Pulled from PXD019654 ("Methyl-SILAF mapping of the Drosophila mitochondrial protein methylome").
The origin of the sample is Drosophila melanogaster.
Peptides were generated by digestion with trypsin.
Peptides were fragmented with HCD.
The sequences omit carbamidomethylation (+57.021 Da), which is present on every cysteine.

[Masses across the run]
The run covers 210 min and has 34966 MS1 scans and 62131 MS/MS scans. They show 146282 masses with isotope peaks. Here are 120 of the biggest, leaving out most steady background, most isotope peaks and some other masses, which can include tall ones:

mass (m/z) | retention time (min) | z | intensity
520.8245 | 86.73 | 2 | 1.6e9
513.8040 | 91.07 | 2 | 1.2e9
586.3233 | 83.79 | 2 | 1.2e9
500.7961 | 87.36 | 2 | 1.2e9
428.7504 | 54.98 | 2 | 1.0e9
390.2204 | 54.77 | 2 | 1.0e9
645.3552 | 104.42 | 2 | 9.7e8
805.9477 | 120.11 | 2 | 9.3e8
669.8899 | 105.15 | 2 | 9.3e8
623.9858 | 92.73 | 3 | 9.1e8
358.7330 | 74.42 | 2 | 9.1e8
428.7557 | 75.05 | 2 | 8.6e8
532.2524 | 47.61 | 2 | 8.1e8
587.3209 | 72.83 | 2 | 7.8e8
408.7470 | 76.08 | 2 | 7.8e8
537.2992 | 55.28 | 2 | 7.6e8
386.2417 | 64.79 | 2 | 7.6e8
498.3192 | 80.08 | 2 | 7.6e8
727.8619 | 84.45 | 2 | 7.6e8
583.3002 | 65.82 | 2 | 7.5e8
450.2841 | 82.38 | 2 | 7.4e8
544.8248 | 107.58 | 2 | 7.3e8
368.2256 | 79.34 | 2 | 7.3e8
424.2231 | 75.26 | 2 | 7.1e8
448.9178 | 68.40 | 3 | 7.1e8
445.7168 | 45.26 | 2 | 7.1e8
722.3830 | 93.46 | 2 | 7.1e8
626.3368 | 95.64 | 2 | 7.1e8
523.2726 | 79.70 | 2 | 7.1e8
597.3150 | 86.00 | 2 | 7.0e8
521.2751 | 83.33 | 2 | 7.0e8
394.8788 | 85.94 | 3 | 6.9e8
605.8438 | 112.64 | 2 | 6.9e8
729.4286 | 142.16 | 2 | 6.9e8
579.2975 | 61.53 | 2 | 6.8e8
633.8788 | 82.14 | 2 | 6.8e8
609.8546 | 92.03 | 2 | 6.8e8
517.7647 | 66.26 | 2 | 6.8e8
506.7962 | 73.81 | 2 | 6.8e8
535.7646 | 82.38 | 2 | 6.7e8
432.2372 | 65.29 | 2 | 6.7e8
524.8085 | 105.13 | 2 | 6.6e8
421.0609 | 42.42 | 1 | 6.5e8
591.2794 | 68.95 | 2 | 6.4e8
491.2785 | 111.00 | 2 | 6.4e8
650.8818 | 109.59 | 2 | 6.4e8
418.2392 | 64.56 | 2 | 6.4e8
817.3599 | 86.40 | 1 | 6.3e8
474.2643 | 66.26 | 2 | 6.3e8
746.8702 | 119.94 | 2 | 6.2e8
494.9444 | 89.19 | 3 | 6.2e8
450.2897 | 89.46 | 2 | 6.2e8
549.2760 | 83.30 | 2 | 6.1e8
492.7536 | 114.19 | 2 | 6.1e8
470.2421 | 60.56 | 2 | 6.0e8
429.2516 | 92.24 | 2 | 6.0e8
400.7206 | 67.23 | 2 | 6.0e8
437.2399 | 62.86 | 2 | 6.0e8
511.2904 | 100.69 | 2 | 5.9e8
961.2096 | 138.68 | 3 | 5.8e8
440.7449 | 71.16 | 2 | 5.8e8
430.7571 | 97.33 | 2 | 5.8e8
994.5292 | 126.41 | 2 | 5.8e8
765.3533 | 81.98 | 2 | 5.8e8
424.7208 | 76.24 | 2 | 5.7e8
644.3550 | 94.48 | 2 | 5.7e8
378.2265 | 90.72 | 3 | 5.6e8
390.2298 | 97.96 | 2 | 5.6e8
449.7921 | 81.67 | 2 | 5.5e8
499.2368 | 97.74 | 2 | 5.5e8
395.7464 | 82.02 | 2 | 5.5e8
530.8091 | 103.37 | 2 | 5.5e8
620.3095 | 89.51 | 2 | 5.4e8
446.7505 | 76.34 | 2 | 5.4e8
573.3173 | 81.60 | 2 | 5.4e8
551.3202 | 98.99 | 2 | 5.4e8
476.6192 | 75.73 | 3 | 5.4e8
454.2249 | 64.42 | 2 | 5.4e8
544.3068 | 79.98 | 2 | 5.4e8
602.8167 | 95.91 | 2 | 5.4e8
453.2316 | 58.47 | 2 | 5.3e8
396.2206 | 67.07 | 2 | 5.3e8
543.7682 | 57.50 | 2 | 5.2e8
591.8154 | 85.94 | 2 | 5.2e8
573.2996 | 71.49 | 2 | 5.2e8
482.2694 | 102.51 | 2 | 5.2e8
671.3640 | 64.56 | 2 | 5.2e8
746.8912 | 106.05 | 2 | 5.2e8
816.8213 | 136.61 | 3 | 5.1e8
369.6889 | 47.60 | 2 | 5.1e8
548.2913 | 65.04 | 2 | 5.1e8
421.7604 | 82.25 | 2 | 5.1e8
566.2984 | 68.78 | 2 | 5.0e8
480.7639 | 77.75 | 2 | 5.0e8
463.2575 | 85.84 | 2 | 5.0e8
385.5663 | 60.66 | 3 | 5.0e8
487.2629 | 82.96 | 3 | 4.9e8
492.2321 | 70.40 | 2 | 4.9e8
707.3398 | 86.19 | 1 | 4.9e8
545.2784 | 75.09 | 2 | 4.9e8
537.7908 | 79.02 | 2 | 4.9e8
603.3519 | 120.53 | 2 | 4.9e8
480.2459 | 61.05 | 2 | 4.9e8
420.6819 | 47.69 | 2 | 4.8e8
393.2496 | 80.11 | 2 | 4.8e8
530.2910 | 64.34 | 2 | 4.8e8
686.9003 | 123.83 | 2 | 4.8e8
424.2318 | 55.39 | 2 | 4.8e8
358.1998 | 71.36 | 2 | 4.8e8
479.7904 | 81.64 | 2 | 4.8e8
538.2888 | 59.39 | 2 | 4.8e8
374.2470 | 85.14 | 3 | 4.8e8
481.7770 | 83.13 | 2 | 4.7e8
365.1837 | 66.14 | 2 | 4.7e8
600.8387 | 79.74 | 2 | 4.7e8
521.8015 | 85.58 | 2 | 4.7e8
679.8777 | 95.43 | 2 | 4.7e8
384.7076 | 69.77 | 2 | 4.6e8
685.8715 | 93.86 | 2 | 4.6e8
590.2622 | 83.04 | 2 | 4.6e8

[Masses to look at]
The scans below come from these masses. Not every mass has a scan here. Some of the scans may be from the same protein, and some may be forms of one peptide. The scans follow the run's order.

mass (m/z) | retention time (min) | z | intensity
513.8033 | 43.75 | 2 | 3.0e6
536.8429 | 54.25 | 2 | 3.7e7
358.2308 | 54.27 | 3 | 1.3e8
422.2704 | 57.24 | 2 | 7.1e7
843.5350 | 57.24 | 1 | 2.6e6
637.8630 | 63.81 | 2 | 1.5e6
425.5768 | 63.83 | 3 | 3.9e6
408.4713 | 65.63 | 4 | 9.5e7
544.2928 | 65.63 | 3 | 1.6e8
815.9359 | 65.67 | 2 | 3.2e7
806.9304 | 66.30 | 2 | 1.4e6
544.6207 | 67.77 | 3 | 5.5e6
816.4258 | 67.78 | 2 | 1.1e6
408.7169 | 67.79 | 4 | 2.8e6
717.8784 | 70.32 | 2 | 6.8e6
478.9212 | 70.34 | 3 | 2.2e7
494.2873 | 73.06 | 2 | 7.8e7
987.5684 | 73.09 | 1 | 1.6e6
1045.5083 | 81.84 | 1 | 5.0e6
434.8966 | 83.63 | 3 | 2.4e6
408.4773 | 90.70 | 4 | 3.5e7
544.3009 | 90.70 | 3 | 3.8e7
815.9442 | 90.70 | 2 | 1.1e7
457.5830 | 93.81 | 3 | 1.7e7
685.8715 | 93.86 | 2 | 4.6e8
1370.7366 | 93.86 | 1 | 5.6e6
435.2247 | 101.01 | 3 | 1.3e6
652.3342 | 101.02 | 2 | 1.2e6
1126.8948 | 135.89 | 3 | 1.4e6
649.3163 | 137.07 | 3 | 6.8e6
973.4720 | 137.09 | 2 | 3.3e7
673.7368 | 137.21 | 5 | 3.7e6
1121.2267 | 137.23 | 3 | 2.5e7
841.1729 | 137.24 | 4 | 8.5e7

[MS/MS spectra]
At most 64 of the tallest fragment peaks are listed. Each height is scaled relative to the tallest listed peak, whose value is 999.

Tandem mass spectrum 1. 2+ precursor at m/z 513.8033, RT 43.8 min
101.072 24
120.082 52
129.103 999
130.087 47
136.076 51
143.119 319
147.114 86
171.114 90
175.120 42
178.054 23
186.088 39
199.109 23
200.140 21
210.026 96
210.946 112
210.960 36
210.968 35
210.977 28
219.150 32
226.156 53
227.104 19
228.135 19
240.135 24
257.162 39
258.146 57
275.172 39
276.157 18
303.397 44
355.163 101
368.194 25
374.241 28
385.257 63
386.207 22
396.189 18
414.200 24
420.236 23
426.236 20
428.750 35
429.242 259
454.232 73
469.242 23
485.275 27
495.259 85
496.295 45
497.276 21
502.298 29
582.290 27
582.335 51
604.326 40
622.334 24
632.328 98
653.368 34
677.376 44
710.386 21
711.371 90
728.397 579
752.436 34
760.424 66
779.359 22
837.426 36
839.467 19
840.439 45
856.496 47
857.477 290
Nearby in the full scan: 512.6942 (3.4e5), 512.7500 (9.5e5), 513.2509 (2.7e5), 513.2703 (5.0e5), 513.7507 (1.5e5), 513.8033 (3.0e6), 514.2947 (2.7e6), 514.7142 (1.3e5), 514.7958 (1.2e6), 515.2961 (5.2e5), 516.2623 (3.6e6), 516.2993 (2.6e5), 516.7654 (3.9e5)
Identified fragments: y1 = 147.114 | y2 = 275.172 | y3 = 374.241 | y4 = 502.298 | y6 = 728.397 | y7 = 856.496 | y7++ = 428.750 | b2 = 171.114 | b6 = 653.368 | b7 = 752.436 | y1-H2O = 129.103 | y1-NH3 = 130.087 | y2-H2O = 257.162 | y2-NH3 = 258.146 | y4-NH3 = 485.275 | y6-H2O = 710.386 | y6-NH3 = 711.371 | y7-NH3 = 839.467 | y7-NH3++ = 420.236 | a2 = 143.119 | int PEQ = 355.163 | int PEQV = 454.232 | int PEQVQ = 582.290 | imm. Q = 101.072
Best match: GLKPEQVQK
Certainty: 99%
From: Aspartate aminotransferase (Got2-RA, H5V866)

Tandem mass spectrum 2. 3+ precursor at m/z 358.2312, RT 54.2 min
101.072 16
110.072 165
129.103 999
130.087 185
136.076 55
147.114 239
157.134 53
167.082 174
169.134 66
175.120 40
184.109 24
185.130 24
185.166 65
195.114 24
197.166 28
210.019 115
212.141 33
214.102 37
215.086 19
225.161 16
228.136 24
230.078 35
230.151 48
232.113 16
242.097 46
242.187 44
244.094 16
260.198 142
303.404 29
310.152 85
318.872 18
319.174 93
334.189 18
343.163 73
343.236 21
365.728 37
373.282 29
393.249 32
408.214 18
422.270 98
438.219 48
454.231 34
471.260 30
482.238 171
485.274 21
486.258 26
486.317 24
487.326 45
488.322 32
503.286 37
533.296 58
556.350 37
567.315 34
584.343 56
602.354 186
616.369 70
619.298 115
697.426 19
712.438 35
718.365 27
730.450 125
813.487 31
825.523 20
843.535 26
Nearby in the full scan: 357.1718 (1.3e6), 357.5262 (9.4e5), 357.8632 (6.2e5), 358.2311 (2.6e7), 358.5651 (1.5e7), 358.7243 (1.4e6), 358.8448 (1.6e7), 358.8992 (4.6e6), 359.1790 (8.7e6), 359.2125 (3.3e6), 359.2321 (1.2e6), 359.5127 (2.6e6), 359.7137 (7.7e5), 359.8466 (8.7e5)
Identified fragments: y1 = 147.114 | y2 = 260.198 | y3 = 373.282 | y4 = 487.326 | y5 = 602.354 | y6 = 730.450 | y6++ = 365.728 | y7 = 843.535 | y7++ = 422.270 | y8++ = 486.317 | b2 = 230.151 | b3 = 343.236 | b7 = 813.487 | y1-H2O = 129.103 | y1-NH3 = 130.087 | y2-H2O = 242.187 | y5-H2O = 584.343 | y6-H2O = 712.438 | y7-H2O = 825.523 | b2-H2O = 212.141 | int DNL = 343.163 | int LKDN = 471.260
Best match: TKLKDNLIK
Certainty: 99%
From: Aspartate aminotransferase (Got2-RA, H5V866)
Apparently also in the isolation window: QMPVHYGSR, charge 3, m/z 358.84; its peaks: y1 = 175.120 | y3 = 319.174 | y4 = 482.238 | y5 = 619.298 | y6 = 718.365

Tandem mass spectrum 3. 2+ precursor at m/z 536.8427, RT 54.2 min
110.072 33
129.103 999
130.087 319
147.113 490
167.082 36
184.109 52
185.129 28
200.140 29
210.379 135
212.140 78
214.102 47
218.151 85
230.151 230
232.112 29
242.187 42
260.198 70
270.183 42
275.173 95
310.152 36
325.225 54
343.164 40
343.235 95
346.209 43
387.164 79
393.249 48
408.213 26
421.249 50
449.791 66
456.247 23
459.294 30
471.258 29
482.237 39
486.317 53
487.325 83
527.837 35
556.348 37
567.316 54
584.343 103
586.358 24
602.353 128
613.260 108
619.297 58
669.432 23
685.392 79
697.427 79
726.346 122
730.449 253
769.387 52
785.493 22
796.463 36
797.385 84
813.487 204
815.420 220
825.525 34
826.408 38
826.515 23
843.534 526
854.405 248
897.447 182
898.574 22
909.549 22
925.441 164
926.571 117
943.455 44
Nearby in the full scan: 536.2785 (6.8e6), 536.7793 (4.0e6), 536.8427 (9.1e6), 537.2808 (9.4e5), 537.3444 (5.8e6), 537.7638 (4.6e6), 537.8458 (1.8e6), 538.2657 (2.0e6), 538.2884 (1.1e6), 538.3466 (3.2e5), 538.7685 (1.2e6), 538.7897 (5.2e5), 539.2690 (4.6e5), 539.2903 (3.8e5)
The same neutral mass as scan 2, at another charge and at about the same time. The peaks in common include that scan's b7, y1, y2, y4, y5, y6, y7 and y8++.
Identified fragments: y1 = 147.113 | y2 = 260.198 | y4 = 487.325 | y5 = 602.353 | y6 = 730.449 | y7 = 843.534 | y8++ = 486.317 | b2 = 230.151 | b3 = 343.235 | b5 = 586.358 | b7 = 813.487 | b8 = 926.571 | y1-H2O = 129.103 | y1-NH3 = 130.087 | y2-H2O = 242.187 | y5-H2O = 584.343 | y7-H2O = 825.525 | y7-NH3 = 826.515 | b2-H2O = 212.140 | b3-H2O = 325.225 | b7-NH3 = 796.463 | b8-NH3 = 909.549 | a7 = 785.493 | a8 = 898.574 | p-H2O++ = 527.837 | int DNL = 343.164 | int DNLI = 456.247 | int LKDN = 471.258
Best match: TKLKDNLIK
Certainty: 99%
From: Aspartate aminotransferase (Got2-RA, H5V866)

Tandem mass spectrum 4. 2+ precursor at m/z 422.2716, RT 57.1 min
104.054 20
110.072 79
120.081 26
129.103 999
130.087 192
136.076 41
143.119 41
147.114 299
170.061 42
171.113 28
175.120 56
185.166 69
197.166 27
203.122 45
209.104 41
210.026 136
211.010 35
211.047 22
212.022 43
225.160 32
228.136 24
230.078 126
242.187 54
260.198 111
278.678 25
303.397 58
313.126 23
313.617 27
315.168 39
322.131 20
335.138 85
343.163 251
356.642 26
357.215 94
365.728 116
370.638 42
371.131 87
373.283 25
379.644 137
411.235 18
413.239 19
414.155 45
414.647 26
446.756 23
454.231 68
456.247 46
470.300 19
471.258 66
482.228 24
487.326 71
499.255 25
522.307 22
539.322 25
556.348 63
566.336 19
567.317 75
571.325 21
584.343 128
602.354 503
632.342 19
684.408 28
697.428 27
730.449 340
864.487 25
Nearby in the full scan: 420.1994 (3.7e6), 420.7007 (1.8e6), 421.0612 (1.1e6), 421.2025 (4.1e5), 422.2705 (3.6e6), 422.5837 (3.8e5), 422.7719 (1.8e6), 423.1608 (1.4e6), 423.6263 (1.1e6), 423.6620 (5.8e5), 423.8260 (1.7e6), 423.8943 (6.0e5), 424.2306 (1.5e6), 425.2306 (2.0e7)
Relative to scan 3, this peptide measures about 229.14 Da lighter. Recurring here: scan 3's y1, y2, y4, y5 and y6. Moved by the same mass: scan 3's b5 to 357.215 (b3 here), b7 to 584.343 (b5 here), b8 to 697.428 (b6 here).
Identified fragments: y1 = 147.114 | y2 = 260.198 | y3 = 373.283 | y4 = 487.326 | y5 = 602.354 | y6 = 730.449 | y6++ = 365.728 | b2 = 242.187 | b3 = 357.215 | b4 = 471.258 | b5 = 584.343 | b6 = 697.428 | y1-H2O = 129.103 | y1-NH3 = 130.087 | y4-NH3 = 470.300 | b2-NH3 = 225.160 | b4-NH3 = 454.231 | b5-H2O = 566.336 | b5-NH3 = 567.317 | a5 = 556.348 | int NL = 228.136 | int DN = 230.078 | int DNL = 343.163 | int DNLI = 456.247
Best match: LKDNLIK
Certainty: 99%
From: Aspartate aminotransferase (Got2-RA, H5V866)

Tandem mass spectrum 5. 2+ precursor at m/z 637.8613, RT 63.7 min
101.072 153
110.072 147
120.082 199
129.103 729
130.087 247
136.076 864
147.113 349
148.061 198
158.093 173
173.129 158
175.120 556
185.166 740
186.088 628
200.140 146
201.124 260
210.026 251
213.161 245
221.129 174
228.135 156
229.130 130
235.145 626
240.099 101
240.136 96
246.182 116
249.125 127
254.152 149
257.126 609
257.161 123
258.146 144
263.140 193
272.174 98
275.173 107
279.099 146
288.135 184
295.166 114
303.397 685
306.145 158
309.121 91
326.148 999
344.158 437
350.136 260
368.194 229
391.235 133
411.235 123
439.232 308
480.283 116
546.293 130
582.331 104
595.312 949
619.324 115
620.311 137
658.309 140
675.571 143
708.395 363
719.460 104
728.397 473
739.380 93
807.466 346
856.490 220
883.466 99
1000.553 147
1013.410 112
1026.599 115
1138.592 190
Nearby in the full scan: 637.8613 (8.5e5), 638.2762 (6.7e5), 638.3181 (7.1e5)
Relative to scan 1, the neutral mass is about 248.12 Da heavier. The peaks in common include scan 1's y1, y2, y6 and y7. Moved by the same mass: that scan's b7 to 1000.553 (b9 here).
Identified fragments: y1 = 147.113 | y2 = 275.173 | y6 = 728.397 | y7 = 856.490 | y9 = 1026.599 | b2 = 249.125 | b3 = 306.145 | b9 = 1000.553 | y1-H2O = 129.103 | y1-NH3 = 130.087 | y2-H2O = 257.161 | y2-NH3 = 258.146 | b3-H2O = 288.135 | b8-H2O = 883.466 | a2 = 221.129 | imm. Q = 101.072 | imm. F = 120.082
Best match: FTGLKPEQVQK
Certainty: 99%
From: Aspartate aminotransferase (Got2-RA, H5V866)

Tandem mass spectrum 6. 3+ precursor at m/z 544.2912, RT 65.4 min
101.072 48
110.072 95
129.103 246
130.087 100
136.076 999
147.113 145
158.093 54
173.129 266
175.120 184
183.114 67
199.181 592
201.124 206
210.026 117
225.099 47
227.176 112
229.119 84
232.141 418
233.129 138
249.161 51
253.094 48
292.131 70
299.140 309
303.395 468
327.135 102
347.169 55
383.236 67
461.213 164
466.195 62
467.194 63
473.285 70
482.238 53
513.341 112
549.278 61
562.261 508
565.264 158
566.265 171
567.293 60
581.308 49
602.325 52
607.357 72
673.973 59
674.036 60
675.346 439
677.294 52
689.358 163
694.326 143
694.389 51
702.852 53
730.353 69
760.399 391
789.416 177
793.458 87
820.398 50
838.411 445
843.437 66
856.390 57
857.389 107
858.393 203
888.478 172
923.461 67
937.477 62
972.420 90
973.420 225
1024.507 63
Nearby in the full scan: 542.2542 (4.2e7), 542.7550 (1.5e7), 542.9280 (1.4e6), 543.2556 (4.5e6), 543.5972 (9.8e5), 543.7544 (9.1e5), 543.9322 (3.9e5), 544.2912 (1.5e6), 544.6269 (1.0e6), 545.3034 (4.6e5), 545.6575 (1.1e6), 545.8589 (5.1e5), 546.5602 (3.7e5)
Identified fragments: y1 = 175.120 | y2 = 232.141 | y3 = 347.169 | y4 = 461.213 | y5 = 562.261 | y6 = 675.346 | y7 = 838.411 | y8 = 937.477 | y9 = 1024.507 | y12++ = 702.852 | b2 = 227.176 | b5 = 607.357 | b6 = 694.389 | b7 = 793.458 | y1-NH3 = 158.093 | y7-H2O = 820.398 | y12-NH3++ = 694.326 | a2 = 199.181 | int HS = 225.099 | int DH = 253.094 | imm. H = 110.072 | imm. Y = 136.076
Best match: LIKDHSVYLTNDGR
Certainty: 99%
From: Aspartate aminotransferase (Got2-RA, H5V866)

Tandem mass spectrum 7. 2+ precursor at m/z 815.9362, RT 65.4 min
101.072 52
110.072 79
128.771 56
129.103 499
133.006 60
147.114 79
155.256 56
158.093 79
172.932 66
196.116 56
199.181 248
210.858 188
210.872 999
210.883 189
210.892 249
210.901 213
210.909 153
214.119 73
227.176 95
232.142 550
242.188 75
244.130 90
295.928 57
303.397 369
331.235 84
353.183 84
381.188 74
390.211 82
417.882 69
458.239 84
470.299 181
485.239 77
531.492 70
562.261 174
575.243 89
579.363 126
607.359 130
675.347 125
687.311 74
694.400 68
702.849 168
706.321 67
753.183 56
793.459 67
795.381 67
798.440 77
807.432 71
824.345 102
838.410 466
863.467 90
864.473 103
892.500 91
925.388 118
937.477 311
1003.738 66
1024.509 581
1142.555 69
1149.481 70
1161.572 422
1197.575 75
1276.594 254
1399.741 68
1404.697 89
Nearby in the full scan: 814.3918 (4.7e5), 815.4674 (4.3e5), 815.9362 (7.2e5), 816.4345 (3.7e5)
Same neutral mass as scan 6, in a different charge state and at about the same time. The peaks in common include scan 6's b7, y2, y5, y6, y7, y8, y9 and y12++.
Identified fragments: y2 = 232.142 | y5 = 562.261 | y6 = 675.347 | y7 = 838.410 | y8 = 937.477 | y9 = 1024.509 | y10 = 1161.572 | y11 = 1276.594 | y12 = 1404.697 | y12++ = 702.849 | b2 = 227.176 | b4 = 470.299 | b5 = 607.359 | b7 = 793.459 | b12 = 1399.741 | y1-NH3 = 158.093 | a2 = 199.181 | a5 = 579.363 | int IK = 242.188 | int KD = 244.130 | int KDH = 381.188 | imm. H = 110.072
Best match: LIKDHSVYLTNDGR
Certainty: 99%
From: Aspartate aminotransferase (Got2-RA, H5V866)

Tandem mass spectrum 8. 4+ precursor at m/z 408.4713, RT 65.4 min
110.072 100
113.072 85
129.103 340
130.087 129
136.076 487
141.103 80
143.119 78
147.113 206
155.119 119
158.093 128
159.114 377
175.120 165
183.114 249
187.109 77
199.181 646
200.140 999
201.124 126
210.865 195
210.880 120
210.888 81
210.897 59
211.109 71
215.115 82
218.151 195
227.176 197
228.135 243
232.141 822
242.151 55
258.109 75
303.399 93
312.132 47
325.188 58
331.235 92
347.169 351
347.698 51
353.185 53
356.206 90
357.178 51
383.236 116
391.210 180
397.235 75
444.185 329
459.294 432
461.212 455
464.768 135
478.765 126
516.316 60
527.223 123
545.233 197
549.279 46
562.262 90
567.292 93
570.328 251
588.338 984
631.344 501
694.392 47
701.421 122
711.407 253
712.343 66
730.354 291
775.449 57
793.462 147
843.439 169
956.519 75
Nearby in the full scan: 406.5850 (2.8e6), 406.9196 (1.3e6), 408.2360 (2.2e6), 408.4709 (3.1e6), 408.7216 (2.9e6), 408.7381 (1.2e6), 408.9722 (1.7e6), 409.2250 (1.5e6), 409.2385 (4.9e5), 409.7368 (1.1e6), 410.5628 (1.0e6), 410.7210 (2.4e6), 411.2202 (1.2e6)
The same neutral mass as scan 7, in a different charge state and at about the same time. The peaks in common include scan 7's b2, b7, y2 and y5.
Identified fragments: y1 = 175.120 | y2 = 232.141 | y3 = 347.169 | y4 = 461.212 | y5 = 562.262 | b2 = 227.176 | b6 = 694.392 | b6++ = 347.698 | b7 = 793.462 | b7++ = 397.235 | b8 = 956.519 | b8++ = 478.765 | y1-NH3 = 158.093 | y2-NH3 = 215.115 | y4-NH3 = 444.185 | y5-NH3 = 545.233 | b7-H2O = 775.449 | a2 = 199.181 | imm. H = 110.072 | imm. Y = 136.076
Best match: LIKDHSVYLTNDGR
Certainty: 99%
From: Aspartate aminotransferase (Got2-RA, H5V866)
Apparently also in the isolation window: NLEGALAK, charge 2, m/z 408.24; its peaks: y1 = 147.113 | y2 = 218.151 | b2 = 228.135 | y3 = 331.235 | b3 = 357.178 | y5 = 459.294 | y6 = 588.338 | y7 = 701.421

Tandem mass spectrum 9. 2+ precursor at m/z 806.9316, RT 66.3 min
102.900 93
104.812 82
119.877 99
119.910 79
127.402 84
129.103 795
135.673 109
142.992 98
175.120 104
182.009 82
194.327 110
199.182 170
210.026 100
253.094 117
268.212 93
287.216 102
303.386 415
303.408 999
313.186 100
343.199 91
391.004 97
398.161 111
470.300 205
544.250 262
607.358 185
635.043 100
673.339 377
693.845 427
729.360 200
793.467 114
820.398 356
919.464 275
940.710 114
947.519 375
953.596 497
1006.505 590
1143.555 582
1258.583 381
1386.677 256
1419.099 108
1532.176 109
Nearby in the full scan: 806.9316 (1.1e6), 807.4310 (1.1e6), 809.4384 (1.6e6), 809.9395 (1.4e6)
Compared with scan 6, this peptide measures about 18.00 Da lighter. Shared peaks include that scan's b5, b7 and y1. Shifted by that mass, divided by the ion's charge: scan 6's y5 to 544.250, y7 to 820.398, y8 to 919.464, y9 to 1006.505, y12++ to 693.845.
Identified fragments: y1 = 175.120 | y5 = 544.250 | y7 = 820.398 | y8 = 919.464 | y9 = 1006.505 | y10 = 1143.555 | y11 = 1258.583 | y12 = 1386.677 | y12++ = 693.845 | b4 = 470.300 | b5 = 607.358 | b7 = 793.467 | a2 = 199.182 | int DH = 253.094
Best match: LIKDHSVYLTND(-18.01)GR
Certainty: 60%
Runners-up: LIKDHSVYLT(-18.01)NDGR [25%]
The peaks do not settle the modification site.
From: Aspartate aminotransferase (Got2-RA, H5V866)

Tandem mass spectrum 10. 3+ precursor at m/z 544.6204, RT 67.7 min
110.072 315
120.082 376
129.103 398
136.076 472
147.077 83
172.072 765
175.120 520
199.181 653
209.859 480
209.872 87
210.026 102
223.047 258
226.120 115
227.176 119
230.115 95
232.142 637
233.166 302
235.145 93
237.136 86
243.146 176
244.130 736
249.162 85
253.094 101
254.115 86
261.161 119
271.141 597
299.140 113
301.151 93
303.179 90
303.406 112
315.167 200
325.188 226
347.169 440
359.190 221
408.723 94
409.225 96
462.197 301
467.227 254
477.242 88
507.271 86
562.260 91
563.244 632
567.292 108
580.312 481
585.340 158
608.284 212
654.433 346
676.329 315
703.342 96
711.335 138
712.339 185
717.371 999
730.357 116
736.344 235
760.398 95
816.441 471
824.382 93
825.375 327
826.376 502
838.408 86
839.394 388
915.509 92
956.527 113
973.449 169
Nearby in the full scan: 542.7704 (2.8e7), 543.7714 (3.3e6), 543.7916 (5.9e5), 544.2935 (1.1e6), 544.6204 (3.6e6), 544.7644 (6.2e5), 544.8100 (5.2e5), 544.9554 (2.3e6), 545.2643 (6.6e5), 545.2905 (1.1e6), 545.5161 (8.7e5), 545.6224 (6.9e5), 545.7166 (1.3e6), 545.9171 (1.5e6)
Compared with scan 7, the neutral mass is about 0.98 Da heavier. Shared peaks include that scan's b2 and y2. Moved by the same mass, divided by the ion's charge: that scan's y5 to 563.244, y6 to 676.329, y7 to 839.394, y12++ to 703.342.
Identified fragments: y1 = 175.120 | y2 = 232.142 | y3 = 347.169 | y4 = 462.197 | y5 = 563.244 | y6 = 676.329 | y7 = 839.394 | y12++ = 703.342 | b2 = 227.176 | b8 = 956.527 | a2 = 199.181 | imm. H = 110.072 | imm. Y = 136.076
Best match: LIKDHSVYLTN(+0.98)DGR
Certainty: 99%
From: Aspartate aminotransferase (Got2-RA, H5V866)

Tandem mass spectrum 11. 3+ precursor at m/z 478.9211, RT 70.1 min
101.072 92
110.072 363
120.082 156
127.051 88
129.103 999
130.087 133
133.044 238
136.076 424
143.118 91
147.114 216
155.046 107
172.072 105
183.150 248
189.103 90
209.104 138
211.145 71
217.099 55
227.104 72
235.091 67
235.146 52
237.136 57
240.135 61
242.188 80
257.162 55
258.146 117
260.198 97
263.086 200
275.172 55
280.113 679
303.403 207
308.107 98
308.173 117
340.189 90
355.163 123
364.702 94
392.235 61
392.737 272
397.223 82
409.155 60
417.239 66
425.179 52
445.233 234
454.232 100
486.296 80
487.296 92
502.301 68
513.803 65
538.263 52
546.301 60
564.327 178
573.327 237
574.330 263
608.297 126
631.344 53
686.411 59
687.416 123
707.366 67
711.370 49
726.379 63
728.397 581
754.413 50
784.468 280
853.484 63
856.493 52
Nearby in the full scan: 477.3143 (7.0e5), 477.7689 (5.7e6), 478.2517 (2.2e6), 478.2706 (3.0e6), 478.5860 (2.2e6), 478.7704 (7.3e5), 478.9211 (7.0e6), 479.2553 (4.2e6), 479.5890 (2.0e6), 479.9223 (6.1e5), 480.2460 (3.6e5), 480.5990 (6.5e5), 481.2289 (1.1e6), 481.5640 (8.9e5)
Compared with scan 5, the neutral mass is about 160.03 Da heavier. Recurring here: that scan's y1, y2, y6 and y7. Shifted by that mass: scan 5's b2 to 409.155 (b3 here).
Identified fragments: y1 = 147.114 | y2 = 275.172 | y4 = 502.301 | y5 = 631.344 | y6 = 728.397 | y6++ = 364.702 | y7 = 856.493 | y9++ = 513.803 | y10++ = 564.327 | b2 = 308.107 | b3 = 409.155 | y1-H2O = 129.103 | y1-NH3 = 130.087 | y2-H2O = 257.162 | y2-NH3 = 258.146 | y6-NH3 = 711.370 | a1 = 133.044 | a2 = 280.113 | int PEQ = 355.163 | int PEQV = 454.232 | imm. Q = 101.072 | imm. F = 120.082
Best match: CFTGLKPEQVQK
Certainty: 99%
From: Aspartate aminotransferase (Got2-RA, H5V866)

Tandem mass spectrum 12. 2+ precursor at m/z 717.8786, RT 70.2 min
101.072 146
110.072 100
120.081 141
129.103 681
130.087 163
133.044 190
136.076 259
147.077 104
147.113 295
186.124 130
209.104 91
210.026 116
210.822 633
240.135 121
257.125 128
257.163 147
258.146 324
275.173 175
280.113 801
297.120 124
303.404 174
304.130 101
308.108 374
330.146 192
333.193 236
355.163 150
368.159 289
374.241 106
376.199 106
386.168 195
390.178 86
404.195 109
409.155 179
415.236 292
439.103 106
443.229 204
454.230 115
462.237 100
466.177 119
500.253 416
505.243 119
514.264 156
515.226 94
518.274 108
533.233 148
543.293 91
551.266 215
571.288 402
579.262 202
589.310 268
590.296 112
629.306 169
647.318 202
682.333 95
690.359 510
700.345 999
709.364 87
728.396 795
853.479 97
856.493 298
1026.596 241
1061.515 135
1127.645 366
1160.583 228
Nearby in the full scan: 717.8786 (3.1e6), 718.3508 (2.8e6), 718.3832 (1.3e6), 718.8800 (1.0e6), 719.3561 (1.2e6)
Same neutral mass as scan 11, at another charge and at about the same time. Shared peaks include scan 11's b2, b3, y1, y2, y6 and y7.
Identified fragments: y1 = 147.113 | y2 = 275.173 | y3 = 374.241 | y6 = 728.396 | y7 = 856.493 | y9 = 1026.596 | y10 = 1127.645 | b2 = 308.108 | b3 = 409.155 | b4 = 466.177 | b5 = 579.262 | b9 = 1061.515 | b10 = 1160.583 | y1-H2O = 129.103 | y1-NH3 = 130.087 | y2-H2O = 257.163 | y2-NH3 = 258.146 | a1 = 133.044 | a2 = 280.113 | a5 = 551.266 | p-NH3++ = 709.364 | int PEQ = 355.163 | int PEQV = 454.230 | imm. Q = 101.072 | imm. F = 120.081
Best match: CFTGLKPEQVQK
Certainty: 99%
From: Aspartate aminotransferase (Got2-RA, H5V866)

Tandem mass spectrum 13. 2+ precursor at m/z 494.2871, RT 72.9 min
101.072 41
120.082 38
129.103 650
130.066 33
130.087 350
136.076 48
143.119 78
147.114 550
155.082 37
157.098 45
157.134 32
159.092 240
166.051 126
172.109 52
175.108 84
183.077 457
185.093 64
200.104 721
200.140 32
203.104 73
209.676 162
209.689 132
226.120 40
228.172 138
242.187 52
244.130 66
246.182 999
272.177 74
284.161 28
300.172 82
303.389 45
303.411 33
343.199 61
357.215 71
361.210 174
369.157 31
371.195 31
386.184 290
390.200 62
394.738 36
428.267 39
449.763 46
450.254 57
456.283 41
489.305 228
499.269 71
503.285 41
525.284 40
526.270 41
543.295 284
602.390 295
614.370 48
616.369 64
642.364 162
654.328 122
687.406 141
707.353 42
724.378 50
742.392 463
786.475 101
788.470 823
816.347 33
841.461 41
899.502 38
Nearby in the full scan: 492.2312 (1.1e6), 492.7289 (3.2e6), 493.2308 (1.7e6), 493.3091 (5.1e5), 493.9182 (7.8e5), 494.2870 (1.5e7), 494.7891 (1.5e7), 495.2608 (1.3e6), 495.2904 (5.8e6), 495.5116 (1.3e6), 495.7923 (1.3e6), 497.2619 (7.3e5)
Identified fragments: y1 = 147.114 | y2 = 246.182 | y3 = 361.210 | y4 = 489.305 | y5 = 602.390 | y6 = 788.470 | y6++ = 394.738 | b2 = 200.104 | b3 = 386.184 | b4 = 499.269 | b6 = 742.392 | b7 = 841.461 | y1-H2O = 129.103 | y1-NH3 = 130.087 | y2-H2O = 228.172 | y3-H2O = 343.199 | y7-NH3 = 899.502 | y7-H2O++ = 449.763 | y7-NH3++ = 450.254 | b2-NH3 = 183.077 | b3-NH3 = 369.157 | b6-H2O = 724.378 | a2 = 172.109 | int LK = 242.187 | int KD = 244.130 | int WL-CO = 272.177 | int WL = 300.172 | int LKD = 357.215 | int WLK = 428.267 | int LKDV = 456.283 | int WLKD = 543.295 | imm. Q = 101.072 | imm. W = 159.092
Best match: AQWLKDVK
Certainty: 99%
From: Aspartate aminotransferase (Got2-RA, H5V866)
Apparently also in the isolation window: TTVALINEK, charge 2, m/z 494.79; its peaks: b2 = 203.104 | y3 = 390.200 | y4 = 503.285 | y5 = 616.369 | y6 = 687.406 | y7 = 786.475

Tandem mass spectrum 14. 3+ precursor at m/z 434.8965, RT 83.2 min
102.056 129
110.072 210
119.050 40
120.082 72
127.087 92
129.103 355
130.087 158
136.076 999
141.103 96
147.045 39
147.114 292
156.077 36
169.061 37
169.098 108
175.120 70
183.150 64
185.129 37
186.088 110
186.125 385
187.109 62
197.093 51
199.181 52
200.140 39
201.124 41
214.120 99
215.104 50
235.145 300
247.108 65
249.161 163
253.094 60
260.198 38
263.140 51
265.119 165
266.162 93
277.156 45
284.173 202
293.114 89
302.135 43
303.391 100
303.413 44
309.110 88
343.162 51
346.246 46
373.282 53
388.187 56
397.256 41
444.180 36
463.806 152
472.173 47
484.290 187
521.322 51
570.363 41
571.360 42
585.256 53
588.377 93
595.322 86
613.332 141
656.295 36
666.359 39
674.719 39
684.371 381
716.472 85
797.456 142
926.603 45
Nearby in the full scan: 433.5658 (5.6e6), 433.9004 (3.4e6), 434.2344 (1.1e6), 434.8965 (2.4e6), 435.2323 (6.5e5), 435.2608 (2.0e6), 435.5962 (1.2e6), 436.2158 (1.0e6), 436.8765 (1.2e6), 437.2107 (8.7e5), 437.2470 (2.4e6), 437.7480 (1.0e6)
Identified fragments: y1 = 147.114 | y2 = 284.173 | y3 = 397.256 | y4 = 484.290 | y5 = 613.332 | y6 = 684.371 | y7 = 797.456 | b2 = 214.120 | b3 = 343.162 | y1-H2O = 129.103 | y1-NH3 = 130.087 | y2-H2O = 266.162 | y5-H2O = 595.322 | y6-H2O = 666.359 | b2-NH3 = 197.093 | a2 = 186.125 | int LA = 185.129 | int SI = 201.124 | int YL-CO = 249.161 | int EY-CO = 265.119 | int YL = 277.156 | int EY = 293.114 | imm. E = 102.056 | imm. H = 110.072 | imm. Y = 136.076
Best match: NVEYLAESIHK
Certainty: 99%
From: Aspartate aminotransferase (Got2-RA, H5V866)

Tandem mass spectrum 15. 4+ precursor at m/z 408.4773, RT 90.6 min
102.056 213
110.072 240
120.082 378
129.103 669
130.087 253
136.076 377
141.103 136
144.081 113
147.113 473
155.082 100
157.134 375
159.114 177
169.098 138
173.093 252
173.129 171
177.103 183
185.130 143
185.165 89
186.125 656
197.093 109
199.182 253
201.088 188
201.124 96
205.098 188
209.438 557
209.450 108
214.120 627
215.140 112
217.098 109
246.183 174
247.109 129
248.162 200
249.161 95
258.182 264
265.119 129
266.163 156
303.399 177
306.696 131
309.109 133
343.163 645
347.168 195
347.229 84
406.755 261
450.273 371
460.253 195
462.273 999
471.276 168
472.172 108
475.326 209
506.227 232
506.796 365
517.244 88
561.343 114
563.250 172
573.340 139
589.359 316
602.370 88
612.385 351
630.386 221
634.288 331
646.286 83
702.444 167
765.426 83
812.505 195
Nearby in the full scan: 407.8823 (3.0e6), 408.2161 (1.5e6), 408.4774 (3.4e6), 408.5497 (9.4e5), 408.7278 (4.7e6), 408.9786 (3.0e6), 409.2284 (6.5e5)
Compared with scan 14, this peptide measures about 328.21 Da heavier. Shared peaks include that scan's b2, b3 and y1. Moved by the same mass: that scan's y2 to 612.385 (y5 here), y4 to 812.505 (y7 here).
Identified fragments: y1 = 147.113 | y2 = 248.162 | y3 = 347.229 | y4 = 475.326 | y4+++ = 159.114 | y5 = 612.385 | y5++ = 306.696 | y7 = 812.505 | y7++ = 406.755 | y8++ = 471.276 | y9++ = 506.796 | b2 = 214.120 | b3 = 343.163 | b4 = 506.227 | y1-H2O = 129.103 | y1-NH3 = 130.087 | y8-H2O++ = 462.273 | b2-NH3 = 197.093 | a2 = 186.125 | int LA-CO = 157.134 | int AE-CO = 173.093 | int SI-CO = 173.129 | int LA = 185.130 | int AE = 201.088 | int SI = 201.124 | int HK = 266.163 | imm. E = 102.056 | imm. H = 110.072 | imm. Y = 136.076
Best match: NVEYLAESIHKVTK
Certainty: 99%
From: Aspartate aminotransferase (Got2-RA, H5V866)

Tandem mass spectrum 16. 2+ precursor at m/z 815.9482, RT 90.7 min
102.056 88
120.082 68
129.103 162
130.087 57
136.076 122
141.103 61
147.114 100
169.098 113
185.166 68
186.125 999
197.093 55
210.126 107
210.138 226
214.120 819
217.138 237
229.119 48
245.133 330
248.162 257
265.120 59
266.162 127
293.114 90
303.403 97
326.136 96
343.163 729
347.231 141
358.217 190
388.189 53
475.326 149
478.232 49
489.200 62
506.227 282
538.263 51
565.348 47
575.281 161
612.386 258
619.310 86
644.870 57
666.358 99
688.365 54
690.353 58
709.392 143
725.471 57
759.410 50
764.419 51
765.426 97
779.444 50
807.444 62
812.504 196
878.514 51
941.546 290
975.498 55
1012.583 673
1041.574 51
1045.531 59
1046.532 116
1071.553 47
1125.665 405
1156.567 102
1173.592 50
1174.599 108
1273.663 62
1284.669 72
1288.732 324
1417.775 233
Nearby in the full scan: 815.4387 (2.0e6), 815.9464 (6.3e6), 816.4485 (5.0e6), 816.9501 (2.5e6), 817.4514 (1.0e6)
Same neutral mass as scan 15, at another charge and at about the same time. The peaks in common include scan 15's b3, b4, y1, y2, y3, y4, y5 and y7.
Identified fragments: y1 = 147.114 | y2 = 248.162 | y3 = 347.231 | y4 = 475.326 | y5 = 612.386 | y6 = 725.471 | y7 = 812.504 | y8 = 941.546 | y9 = 1012.583 | y10 = 1125.665 | y11 = 1288.732 | y11++ = 644.870 | y12 = 1417.775 | y12++ = 709.392 | b2 = 214.120 | b3 = 343.163 | b4 = 506.227 | b5 = 619.310 | b6 = 690.353 | b10 = 1156.567 | b11 = 1284.669 | y1-H2O = 129.103 | y1-NH3 = 130.087 | b2-NH3 = 197.093 | b3-NH3 = 326.136 | b4-NH3 = 489.200 | a2 = 186.125 | a4 = 478.232 | int VE = 229.119 | int EY-CO = 265.120 | int HK = 266.162 | int EY = 293.114 | imm. E = 102.056 | imm. Y = 136.076
Best match: NVEYLAESIHKVTK
Certainty: 99%
From: Aspartate aminotransferase (Got2-RA, H5V866)
Apparently also in the isolation window: MILVQANTAIGQDQK, charge 2, m/z 815.44; its peaks: b2 = 245.133 | b3 = 358.217 | y5 = 575.281 | y6 = 688.365 | y10 = 1045.531 | y11 = 1173.592

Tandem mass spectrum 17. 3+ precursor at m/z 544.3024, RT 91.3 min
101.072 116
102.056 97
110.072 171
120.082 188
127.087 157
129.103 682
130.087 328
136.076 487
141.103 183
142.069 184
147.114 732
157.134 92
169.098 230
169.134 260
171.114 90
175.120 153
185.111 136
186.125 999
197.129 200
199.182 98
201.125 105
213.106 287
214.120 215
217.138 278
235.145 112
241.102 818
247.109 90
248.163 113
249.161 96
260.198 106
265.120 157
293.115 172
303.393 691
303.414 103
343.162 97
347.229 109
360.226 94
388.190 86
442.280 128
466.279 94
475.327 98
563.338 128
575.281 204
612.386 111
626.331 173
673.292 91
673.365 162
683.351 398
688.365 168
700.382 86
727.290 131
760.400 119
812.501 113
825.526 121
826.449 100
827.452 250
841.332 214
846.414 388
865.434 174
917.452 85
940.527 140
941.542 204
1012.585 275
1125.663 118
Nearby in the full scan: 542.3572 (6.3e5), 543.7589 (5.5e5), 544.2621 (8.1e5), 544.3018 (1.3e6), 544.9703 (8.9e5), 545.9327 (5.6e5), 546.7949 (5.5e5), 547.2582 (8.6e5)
The same neutral mass as scan 16, at another charge. The peaks in common include scan 16's y2, y3, y4, y5, y7, y8, y9 and y10.
Identified fragments: y1 = 147.114 | y2 = 248.163 | y3 = 347.229 | y4 = 475.327 | y5 = 612.386 | y7 = 812.501 | y8 = 941.542 | y9 = 1012.585 | y10 = 1125.663 | y10++ = 563.338 | b2 = 214.120 | b3 = 343.162 | y1-H2O = 129.103 | y1-NH3 = 130.087 | y12-H2O++ = 700.382 | a2 = 186.125 | int SIHK = 466.279 | imm. E = 102.056 | imm. H = 110.072 | imm. Y = 136.076
Best match: NVEYLAESIHKVTK
Certainty: 99%
From: Aspartate aminotransferase (Got2-RA, H5V866)

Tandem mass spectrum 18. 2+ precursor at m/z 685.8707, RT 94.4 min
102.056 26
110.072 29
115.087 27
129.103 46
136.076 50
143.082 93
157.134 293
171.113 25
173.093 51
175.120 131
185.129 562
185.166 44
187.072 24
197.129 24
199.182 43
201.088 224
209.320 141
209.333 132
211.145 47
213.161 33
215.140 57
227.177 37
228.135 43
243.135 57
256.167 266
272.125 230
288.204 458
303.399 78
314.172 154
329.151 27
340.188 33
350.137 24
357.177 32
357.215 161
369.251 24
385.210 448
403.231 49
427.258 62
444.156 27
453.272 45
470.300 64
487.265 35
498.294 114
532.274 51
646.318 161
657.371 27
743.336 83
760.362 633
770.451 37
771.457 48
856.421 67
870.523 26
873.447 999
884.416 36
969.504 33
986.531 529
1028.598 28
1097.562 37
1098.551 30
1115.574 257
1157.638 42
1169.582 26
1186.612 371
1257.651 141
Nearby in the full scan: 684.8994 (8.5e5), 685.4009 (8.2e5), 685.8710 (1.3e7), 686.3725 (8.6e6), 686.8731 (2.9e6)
Identified fragments: y1 = 175.120 | y2 = 288.204 | y3 = 403.231 | y4 = 532.274 | y5 = 646.318 | y6 = 760.362 | y7 = 873.447 | y8 = 986.531 | y9 = 1115.574 | y10 = 1186.612 | y11 = 1257.651 | b2 = 185.129 | b3 = 256.167 | b4 = 385.210 | b5 = 498.294 | y6-NH3 = 743.336 | y7-NH3 = 856.421 | y8-NH3 = 969.504 | y9-H2O = 1097.562 | y9-NH3 = 1098.551 | y10-NH3 = 1169.582 | a2 = 157.134 | a4 = 357.215 | a5 = 470.300 | int AA-CO = 115.087 | int AA = 143.082 | int AE-CO = 173.093 | int IL-CO = 199.182 | int AE = 201.088 | int EI-CO = 215.140 | int IL = 227.177 | int LN = 228.135 | int EI = 243.135 | int AAE = 272.125 | int AEI = 314.172 | int AEIL = 427.258 | imm. E = 102.056
Best match: IAAEILNNEDLR
Certainty: 99%
From: Aspartate aminotransferase (Got2-RA, H5V866)

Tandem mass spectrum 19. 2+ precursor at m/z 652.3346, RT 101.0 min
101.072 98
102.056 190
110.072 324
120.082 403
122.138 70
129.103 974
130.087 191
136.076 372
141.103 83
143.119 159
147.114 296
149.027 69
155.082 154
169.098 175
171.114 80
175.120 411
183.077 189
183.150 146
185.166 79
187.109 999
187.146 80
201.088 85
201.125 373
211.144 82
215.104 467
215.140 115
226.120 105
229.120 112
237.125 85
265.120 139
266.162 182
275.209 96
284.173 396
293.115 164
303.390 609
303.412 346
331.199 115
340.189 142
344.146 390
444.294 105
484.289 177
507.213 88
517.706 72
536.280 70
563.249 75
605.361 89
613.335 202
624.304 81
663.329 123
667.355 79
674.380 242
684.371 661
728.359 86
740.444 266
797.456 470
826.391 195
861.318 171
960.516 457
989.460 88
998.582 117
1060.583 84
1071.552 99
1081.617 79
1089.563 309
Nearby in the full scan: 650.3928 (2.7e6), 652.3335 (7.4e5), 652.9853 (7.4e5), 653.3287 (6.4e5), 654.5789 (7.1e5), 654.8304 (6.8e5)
Against scan 14, this peptide measures about 0.99 Da heavier. Shared peaks include scan 14's y1, y2, y4, y5, y6 and y7. Shifted by that mass: that scan's b2 to 215.104, b3 to 344.146.
Identified fragments: y1 = 147.114 | y2 = 284.173 | y4 = 484.289 | y5 = 613.335 | y6 = 684.371 | y7 = 797.456 | y8 = 960.516 | y9 = 1089.563 | b2 = 215.104 | b3 = 344.146 | b4 = 507.213 | y1-H2O = 129.103 | y1-NH3 = 130.087 | y2-H2O = 266.162 | y9-H2O = 1071.552 | y9-H2O++ = 536.280 | a2 = 187.109 | int AE-H2O = 183.077 | int AE = 201.088 | int SI = 201.125 | int VE = 229.120 | int EY-CO = 265.120 | int EY = 293.115 | imm. E = 102.056 | imm. H = 110.072 | imm. Y = 136.076
Best match: N(+0.98)VEYLAESIHK
Certainty: 95%
From: Aspartate aminotransferase (Got2-RA, H5V866)

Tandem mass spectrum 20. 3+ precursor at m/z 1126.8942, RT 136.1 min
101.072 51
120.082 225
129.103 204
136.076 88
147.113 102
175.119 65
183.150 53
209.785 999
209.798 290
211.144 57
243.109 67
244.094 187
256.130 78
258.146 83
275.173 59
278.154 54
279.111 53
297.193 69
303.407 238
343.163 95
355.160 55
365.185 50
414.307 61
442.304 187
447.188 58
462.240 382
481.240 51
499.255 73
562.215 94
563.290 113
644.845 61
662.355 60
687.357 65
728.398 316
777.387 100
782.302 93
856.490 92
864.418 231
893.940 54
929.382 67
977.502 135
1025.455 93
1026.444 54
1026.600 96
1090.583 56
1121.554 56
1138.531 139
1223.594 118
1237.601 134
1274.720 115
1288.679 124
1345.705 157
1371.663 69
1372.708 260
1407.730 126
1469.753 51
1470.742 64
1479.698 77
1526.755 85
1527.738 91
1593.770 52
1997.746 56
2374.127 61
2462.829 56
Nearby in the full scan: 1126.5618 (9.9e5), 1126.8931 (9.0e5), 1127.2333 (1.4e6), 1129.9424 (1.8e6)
Identified fragments: y1 = 147.113 | y2 = 275.173 | y6 = 728.398 | y7 = 856.490 | y9 = 1026.600 | y11 = 1274.720 | b3 = 258.146 | b9 = 1025.455 | b10 = 1138.531 | b11 = 1237.601 | b13 = 1479.698 | y1-H2O = 129.103 | imm. Q = 101.072 | imm. F = 120.082
Best match: LGSSQNWDHIVNQIGM(+15.99)FCFTGLKPEQVQK at M+1
Certainty: 90%
From: Aspartate aminotransferase (Got2-RA, H5V866)

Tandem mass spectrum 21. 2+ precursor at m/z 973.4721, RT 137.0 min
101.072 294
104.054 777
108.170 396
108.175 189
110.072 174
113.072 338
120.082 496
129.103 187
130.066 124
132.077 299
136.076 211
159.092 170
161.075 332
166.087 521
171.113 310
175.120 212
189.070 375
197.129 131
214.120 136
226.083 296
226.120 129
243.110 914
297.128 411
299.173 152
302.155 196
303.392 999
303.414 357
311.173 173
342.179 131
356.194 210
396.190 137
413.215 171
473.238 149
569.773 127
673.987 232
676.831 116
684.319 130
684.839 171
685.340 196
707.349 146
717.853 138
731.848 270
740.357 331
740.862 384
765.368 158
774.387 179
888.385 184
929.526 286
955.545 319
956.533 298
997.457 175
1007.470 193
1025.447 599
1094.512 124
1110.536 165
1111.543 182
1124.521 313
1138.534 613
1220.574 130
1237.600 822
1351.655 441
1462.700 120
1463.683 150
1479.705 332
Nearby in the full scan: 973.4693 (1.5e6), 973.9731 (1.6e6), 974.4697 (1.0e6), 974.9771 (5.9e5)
Identified fragments: y1 = 166.087 | y2 = 297.128 | b2 = 171.113 | b5 = 473.238 | b8 = 888.385 | b9 = 1025.447 | b10 = 1138.534 | b10++ = 569.773 | b11 = 1237.600 | b12 = 1351.655 | b13 = 1479.705 | b13++ = 740.357 | b11-NH3 = 1220.574 | b13-NH3++ = 731.848 | a9 = 997.457 | a10 = 1110.536 | int QIG = 299.173 | int IGM = 302.155 | int VNQ = 342.179 | int NQI = 356.194 | int NQIG = 413.215 | imm. Q = 101.072 | imm. M = 104.054 | imm. H = 110.072 | imm. F = 120.082 | imm. W = 159.092 | b13++ isotope = 740.862 | a10 isotope = 1111.543
Best match: LGSSQNWDHIVNQIGMF
Certainty: 99%
From: Aspartate aminotransferase (Got2-RA, H5V866)

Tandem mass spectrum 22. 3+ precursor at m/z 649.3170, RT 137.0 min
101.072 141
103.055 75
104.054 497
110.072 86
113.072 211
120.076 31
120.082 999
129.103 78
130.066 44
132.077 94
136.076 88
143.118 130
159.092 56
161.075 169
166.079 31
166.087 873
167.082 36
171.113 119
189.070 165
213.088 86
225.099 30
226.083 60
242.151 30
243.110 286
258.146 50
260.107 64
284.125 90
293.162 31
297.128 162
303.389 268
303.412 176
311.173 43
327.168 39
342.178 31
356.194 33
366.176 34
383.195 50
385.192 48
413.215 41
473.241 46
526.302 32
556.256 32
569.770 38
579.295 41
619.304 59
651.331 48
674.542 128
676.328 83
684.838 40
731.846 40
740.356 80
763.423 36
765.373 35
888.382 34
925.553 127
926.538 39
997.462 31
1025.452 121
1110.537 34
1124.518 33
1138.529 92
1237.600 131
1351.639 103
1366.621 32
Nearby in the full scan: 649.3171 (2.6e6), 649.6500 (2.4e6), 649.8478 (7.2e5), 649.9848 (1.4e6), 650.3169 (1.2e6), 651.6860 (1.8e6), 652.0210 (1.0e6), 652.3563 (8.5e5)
The same neutral mass as scan 21, at another charge and at about the same time. Recurring here: scan 21's b9, b10, b10++, b11, b12, b13++, y1 and y2.
Identified fragments: y1 = 166.087 | y2 = 297.128 | b2 = 171.113 | b3 = 258.146 | b5 = 473.241 | b8 = 888.382 | b9 = 1025.452 | b10 = 1138.529 | b10++ = 569.770 | b11 = 1237.600 | b11++ = 619.304 | b12 = 1351.639 | b12++ = 676.328 | b13++ = 740.356 | b4-H2O = 327.168 | b13-NH3++ = 731.846 | a2 = 143.118 | a10 = 1110.537 | int GM-CO = 161.075 | int GM = 189.070 | int QI = 242.151 | int QN = 243.110 | int VNQ = 342.178 | int NQI = 356.194 | int DHI = 366.176 | int NQIG = 413.215 | imm. Q = 101.072 | imm. M = 104.054 | imm. H = 110.072 | imm. F = 120.082 | imm. W = 159.092
Best match: LGSSQNWDHIVNQIGMF
Certainty: 99%
From: Aspartate aminotransferase (Got2-RA, H5V866)

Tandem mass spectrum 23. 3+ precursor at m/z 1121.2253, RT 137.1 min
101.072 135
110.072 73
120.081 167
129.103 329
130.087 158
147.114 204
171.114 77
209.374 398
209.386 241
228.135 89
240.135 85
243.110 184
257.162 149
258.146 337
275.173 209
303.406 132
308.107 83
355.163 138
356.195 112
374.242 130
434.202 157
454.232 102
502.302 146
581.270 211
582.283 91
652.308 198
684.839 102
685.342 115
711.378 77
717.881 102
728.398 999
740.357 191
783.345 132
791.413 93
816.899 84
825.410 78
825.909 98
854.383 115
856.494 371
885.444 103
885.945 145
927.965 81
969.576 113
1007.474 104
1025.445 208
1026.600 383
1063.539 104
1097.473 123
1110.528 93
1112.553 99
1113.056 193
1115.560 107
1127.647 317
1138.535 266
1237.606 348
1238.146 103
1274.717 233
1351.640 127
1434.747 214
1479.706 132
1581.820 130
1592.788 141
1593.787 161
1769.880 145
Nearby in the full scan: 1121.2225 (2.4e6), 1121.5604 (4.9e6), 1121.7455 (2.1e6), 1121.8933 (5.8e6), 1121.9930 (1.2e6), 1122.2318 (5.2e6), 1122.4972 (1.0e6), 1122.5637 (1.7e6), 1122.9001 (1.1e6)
Against scan 21, this peptide measures about 1415.72 Da heavier. Recurring here: that scan's b2, b9, b10, b11, b12, b13 and b13++. Moved by the same mass: that scan's y1 to 1581.820 (y13 here).
Identified fragments: y1 = 147.114 | y2 = 275.173 | y3 = 374.242 | y4 = 502.302 | y6 = 728.398 | y7 = 856.494 | y8 = 969.576 | y9 = 1026.600 | y10 = 1127.647 | y11 = 1274.717 | y12 = 1434.747 | y12++ = 717.881 | y13 = 1581.820 | y13++ = 791.413 | y15 = 1769.880 | y15++ = 885.444 | b2 = 171.114 | b3 = 258.146 | b9 = 1025.445 | b10 = 1138.535 | b11 = 1237.606 | b12 = 1351.640 | b13 = 1479.706 | b13++ = 740.357 | b14 = 1592.788 | b15++ = 825.410 | y1-H2O = 129.103 | y1-NH3 = 130.087 | y2-H2O = 257.162 | y6-NH3 = 711.378 | b3-H2O = 240.135 | b15-NH3++ = 816.899 | p-NH3+++ = 1115.560 | int QV = 228.135 | int QN = 243.110 | int FC = 308.107 | int PEQ = 355.163 | int NQI = 356.195 | int PEQV = 454.232 | imm. Q = 101.072 | imm. H = 110.072 | imm. F = 120.081 | b15++ isotope = 825.909 | y15++ isotope = 885.945 | b14 isotope = 1593.787
Best match: LGSSQNWDHIVNQIGMFCFTGLKPEQVQK
Certainty: 99%
From: Aspartate aminotransferase (Got2-RA, H5V866)

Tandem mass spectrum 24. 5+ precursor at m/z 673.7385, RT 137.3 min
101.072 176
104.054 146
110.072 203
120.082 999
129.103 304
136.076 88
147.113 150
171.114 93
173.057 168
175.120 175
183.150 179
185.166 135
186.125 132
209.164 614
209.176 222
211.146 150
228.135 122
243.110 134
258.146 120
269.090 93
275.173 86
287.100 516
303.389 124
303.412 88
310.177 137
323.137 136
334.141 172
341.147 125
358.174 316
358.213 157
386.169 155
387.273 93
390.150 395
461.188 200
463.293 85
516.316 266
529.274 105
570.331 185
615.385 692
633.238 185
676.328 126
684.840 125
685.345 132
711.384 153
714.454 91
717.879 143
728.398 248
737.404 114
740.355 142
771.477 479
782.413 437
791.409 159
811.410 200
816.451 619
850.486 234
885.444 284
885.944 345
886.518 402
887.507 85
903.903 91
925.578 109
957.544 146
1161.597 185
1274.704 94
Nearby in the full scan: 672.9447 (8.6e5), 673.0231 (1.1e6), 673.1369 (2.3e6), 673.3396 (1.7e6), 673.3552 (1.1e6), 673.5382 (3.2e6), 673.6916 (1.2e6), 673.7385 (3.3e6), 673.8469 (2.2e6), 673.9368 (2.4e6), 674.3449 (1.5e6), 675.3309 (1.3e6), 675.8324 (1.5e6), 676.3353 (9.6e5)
Identified fragments: y1 = 147.113 | y2 = 275.173 | y6 = 728.398 | y12++ = 717.879 | y13++ = 791.409 | y15++ = 885.444 | b2 = 171.114 | b3 = 258.146 | b12++ = 676.328 | b13++ = 740.355 | y1-H2O = 129.103 | y13-H2O++ = 782.413 | imm. Q = 101.072 | imm. M = 104.054 | imm. H = 110.072 | imm. F = 120.082 | y15++ isotope = 885.944
Best match: LGSSQNWDHIVNQIGMFCFTGLKPEQVQK at M+3
Certainty: 85%
From: Aspartate aminotransferase (Got2-RA, H5V866)

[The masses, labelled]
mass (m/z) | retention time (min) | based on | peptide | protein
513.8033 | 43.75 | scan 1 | GLKPEQVQK | Got2-RA
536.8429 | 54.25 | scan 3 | TKLKDNLIK | Got2-RA
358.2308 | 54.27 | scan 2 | TKLKDNLIK | Got2-RA
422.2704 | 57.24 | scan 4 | LKDNLIK | Got2-RA
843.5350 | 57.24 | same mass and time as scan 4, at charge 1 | LKDNLIK | Got2-RA
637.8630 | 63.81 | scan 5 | FTGLKPEQVQK | Got2-RA
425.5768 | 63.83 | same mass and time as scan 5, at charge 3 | FTGLKPEQVQK | Got2-RA
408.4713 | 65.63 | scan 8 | LIKDHSVYLTNDGR | Got2-RA
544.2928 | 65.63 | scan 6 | LIKDHSVYLTNDGR | Got2-RA
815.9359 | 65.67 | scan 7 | LIKDHSVYLTNDGR | Got2-RA
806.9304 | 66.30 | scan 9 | LIKDHSVYLTND(-18.01)GR (site uncertain) | Got2-RA
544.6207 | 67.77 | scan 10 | LIKDHSVYLTN(+0.98)DGR | Got2-RA
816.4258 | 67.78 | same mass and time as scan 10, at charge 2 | LIKDHSVYLTN(+0.98)DGR | Got2-RA
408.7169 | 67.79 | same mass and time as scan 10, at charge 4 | LIKDHSVYLTN(+0.98)DGR | Got2-RA
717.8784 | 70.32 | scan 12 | CFTGLKPEQVQK | Got2-RA
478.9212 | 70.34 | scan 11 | CFTGLKPEQVQK | Got2-RA
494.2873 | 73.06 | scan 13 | AQWLKDVK | Got2-RA
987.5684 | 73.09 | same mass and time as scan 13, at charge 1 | AQWLKDVK | Got2-RA
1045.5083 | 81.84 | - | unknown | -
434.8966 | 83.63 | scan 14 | NVEYLAESIHK | Got2-RA
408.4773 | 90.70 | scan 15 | NVEYLAESIHKVTK | Got2-RA
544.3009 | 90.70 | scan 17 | NVEYLAESIHKVTK | Got2-RA
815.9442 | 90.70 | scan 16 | NVEYLAESIHKVTK | Got2-RA
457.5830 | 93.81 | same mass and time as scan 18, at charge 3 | IAAEILNNEDLR | Got2-RA
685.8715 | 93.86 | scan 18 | IAAEILNNEDLR | Got2-RA
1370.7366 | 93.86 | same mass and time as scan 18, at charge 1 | IAAEILNNEDLR | Got2-RA
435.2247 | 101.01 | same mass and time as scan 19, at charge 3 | N(+0.98)VEYLAESIHK | Got2-RA
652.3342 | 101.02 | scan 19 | N(+0.98)VEYLAESIHK | Got2-RA
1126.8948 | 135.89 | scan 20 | LGSSQNWDHIVNQIGM(+15.99)FCFTGLKPEQVQK at M+1 | Got2-RA
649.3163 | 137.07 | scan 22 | LGSSQNWDHIVNQIGMF | Got2-RA
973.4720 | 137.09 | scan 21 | LGSSQNWDHIVNQIGMF | Got2-RA
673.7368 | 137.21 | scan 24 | LGSSQNWDHIVNQIGMFCFTGLKPEQVQK at M+3 | Got2-RA
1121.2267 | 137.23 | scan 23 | LGSSQNWDHIVNQIGMFCFTGLKPEQVQK | Got2-RA
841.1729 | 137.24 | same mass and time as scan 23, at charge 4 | LGSSQNWDHIVNQIGMFCFTGLKPEQVQK | Got2-RA

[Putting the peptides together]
- Scans 1, 2, 3, 4, 5, 6, 7, 8, 9, 10, 11, 12, 13, 14, 15, 16, 17, 18, 19, 20, 21, 22, 23 and 24: 12 peptides of Aspartate aminotransferase (Got2-RA, H5V866). These scans cover residues 328-347, 358-409 and 419-432 of its 432 residues.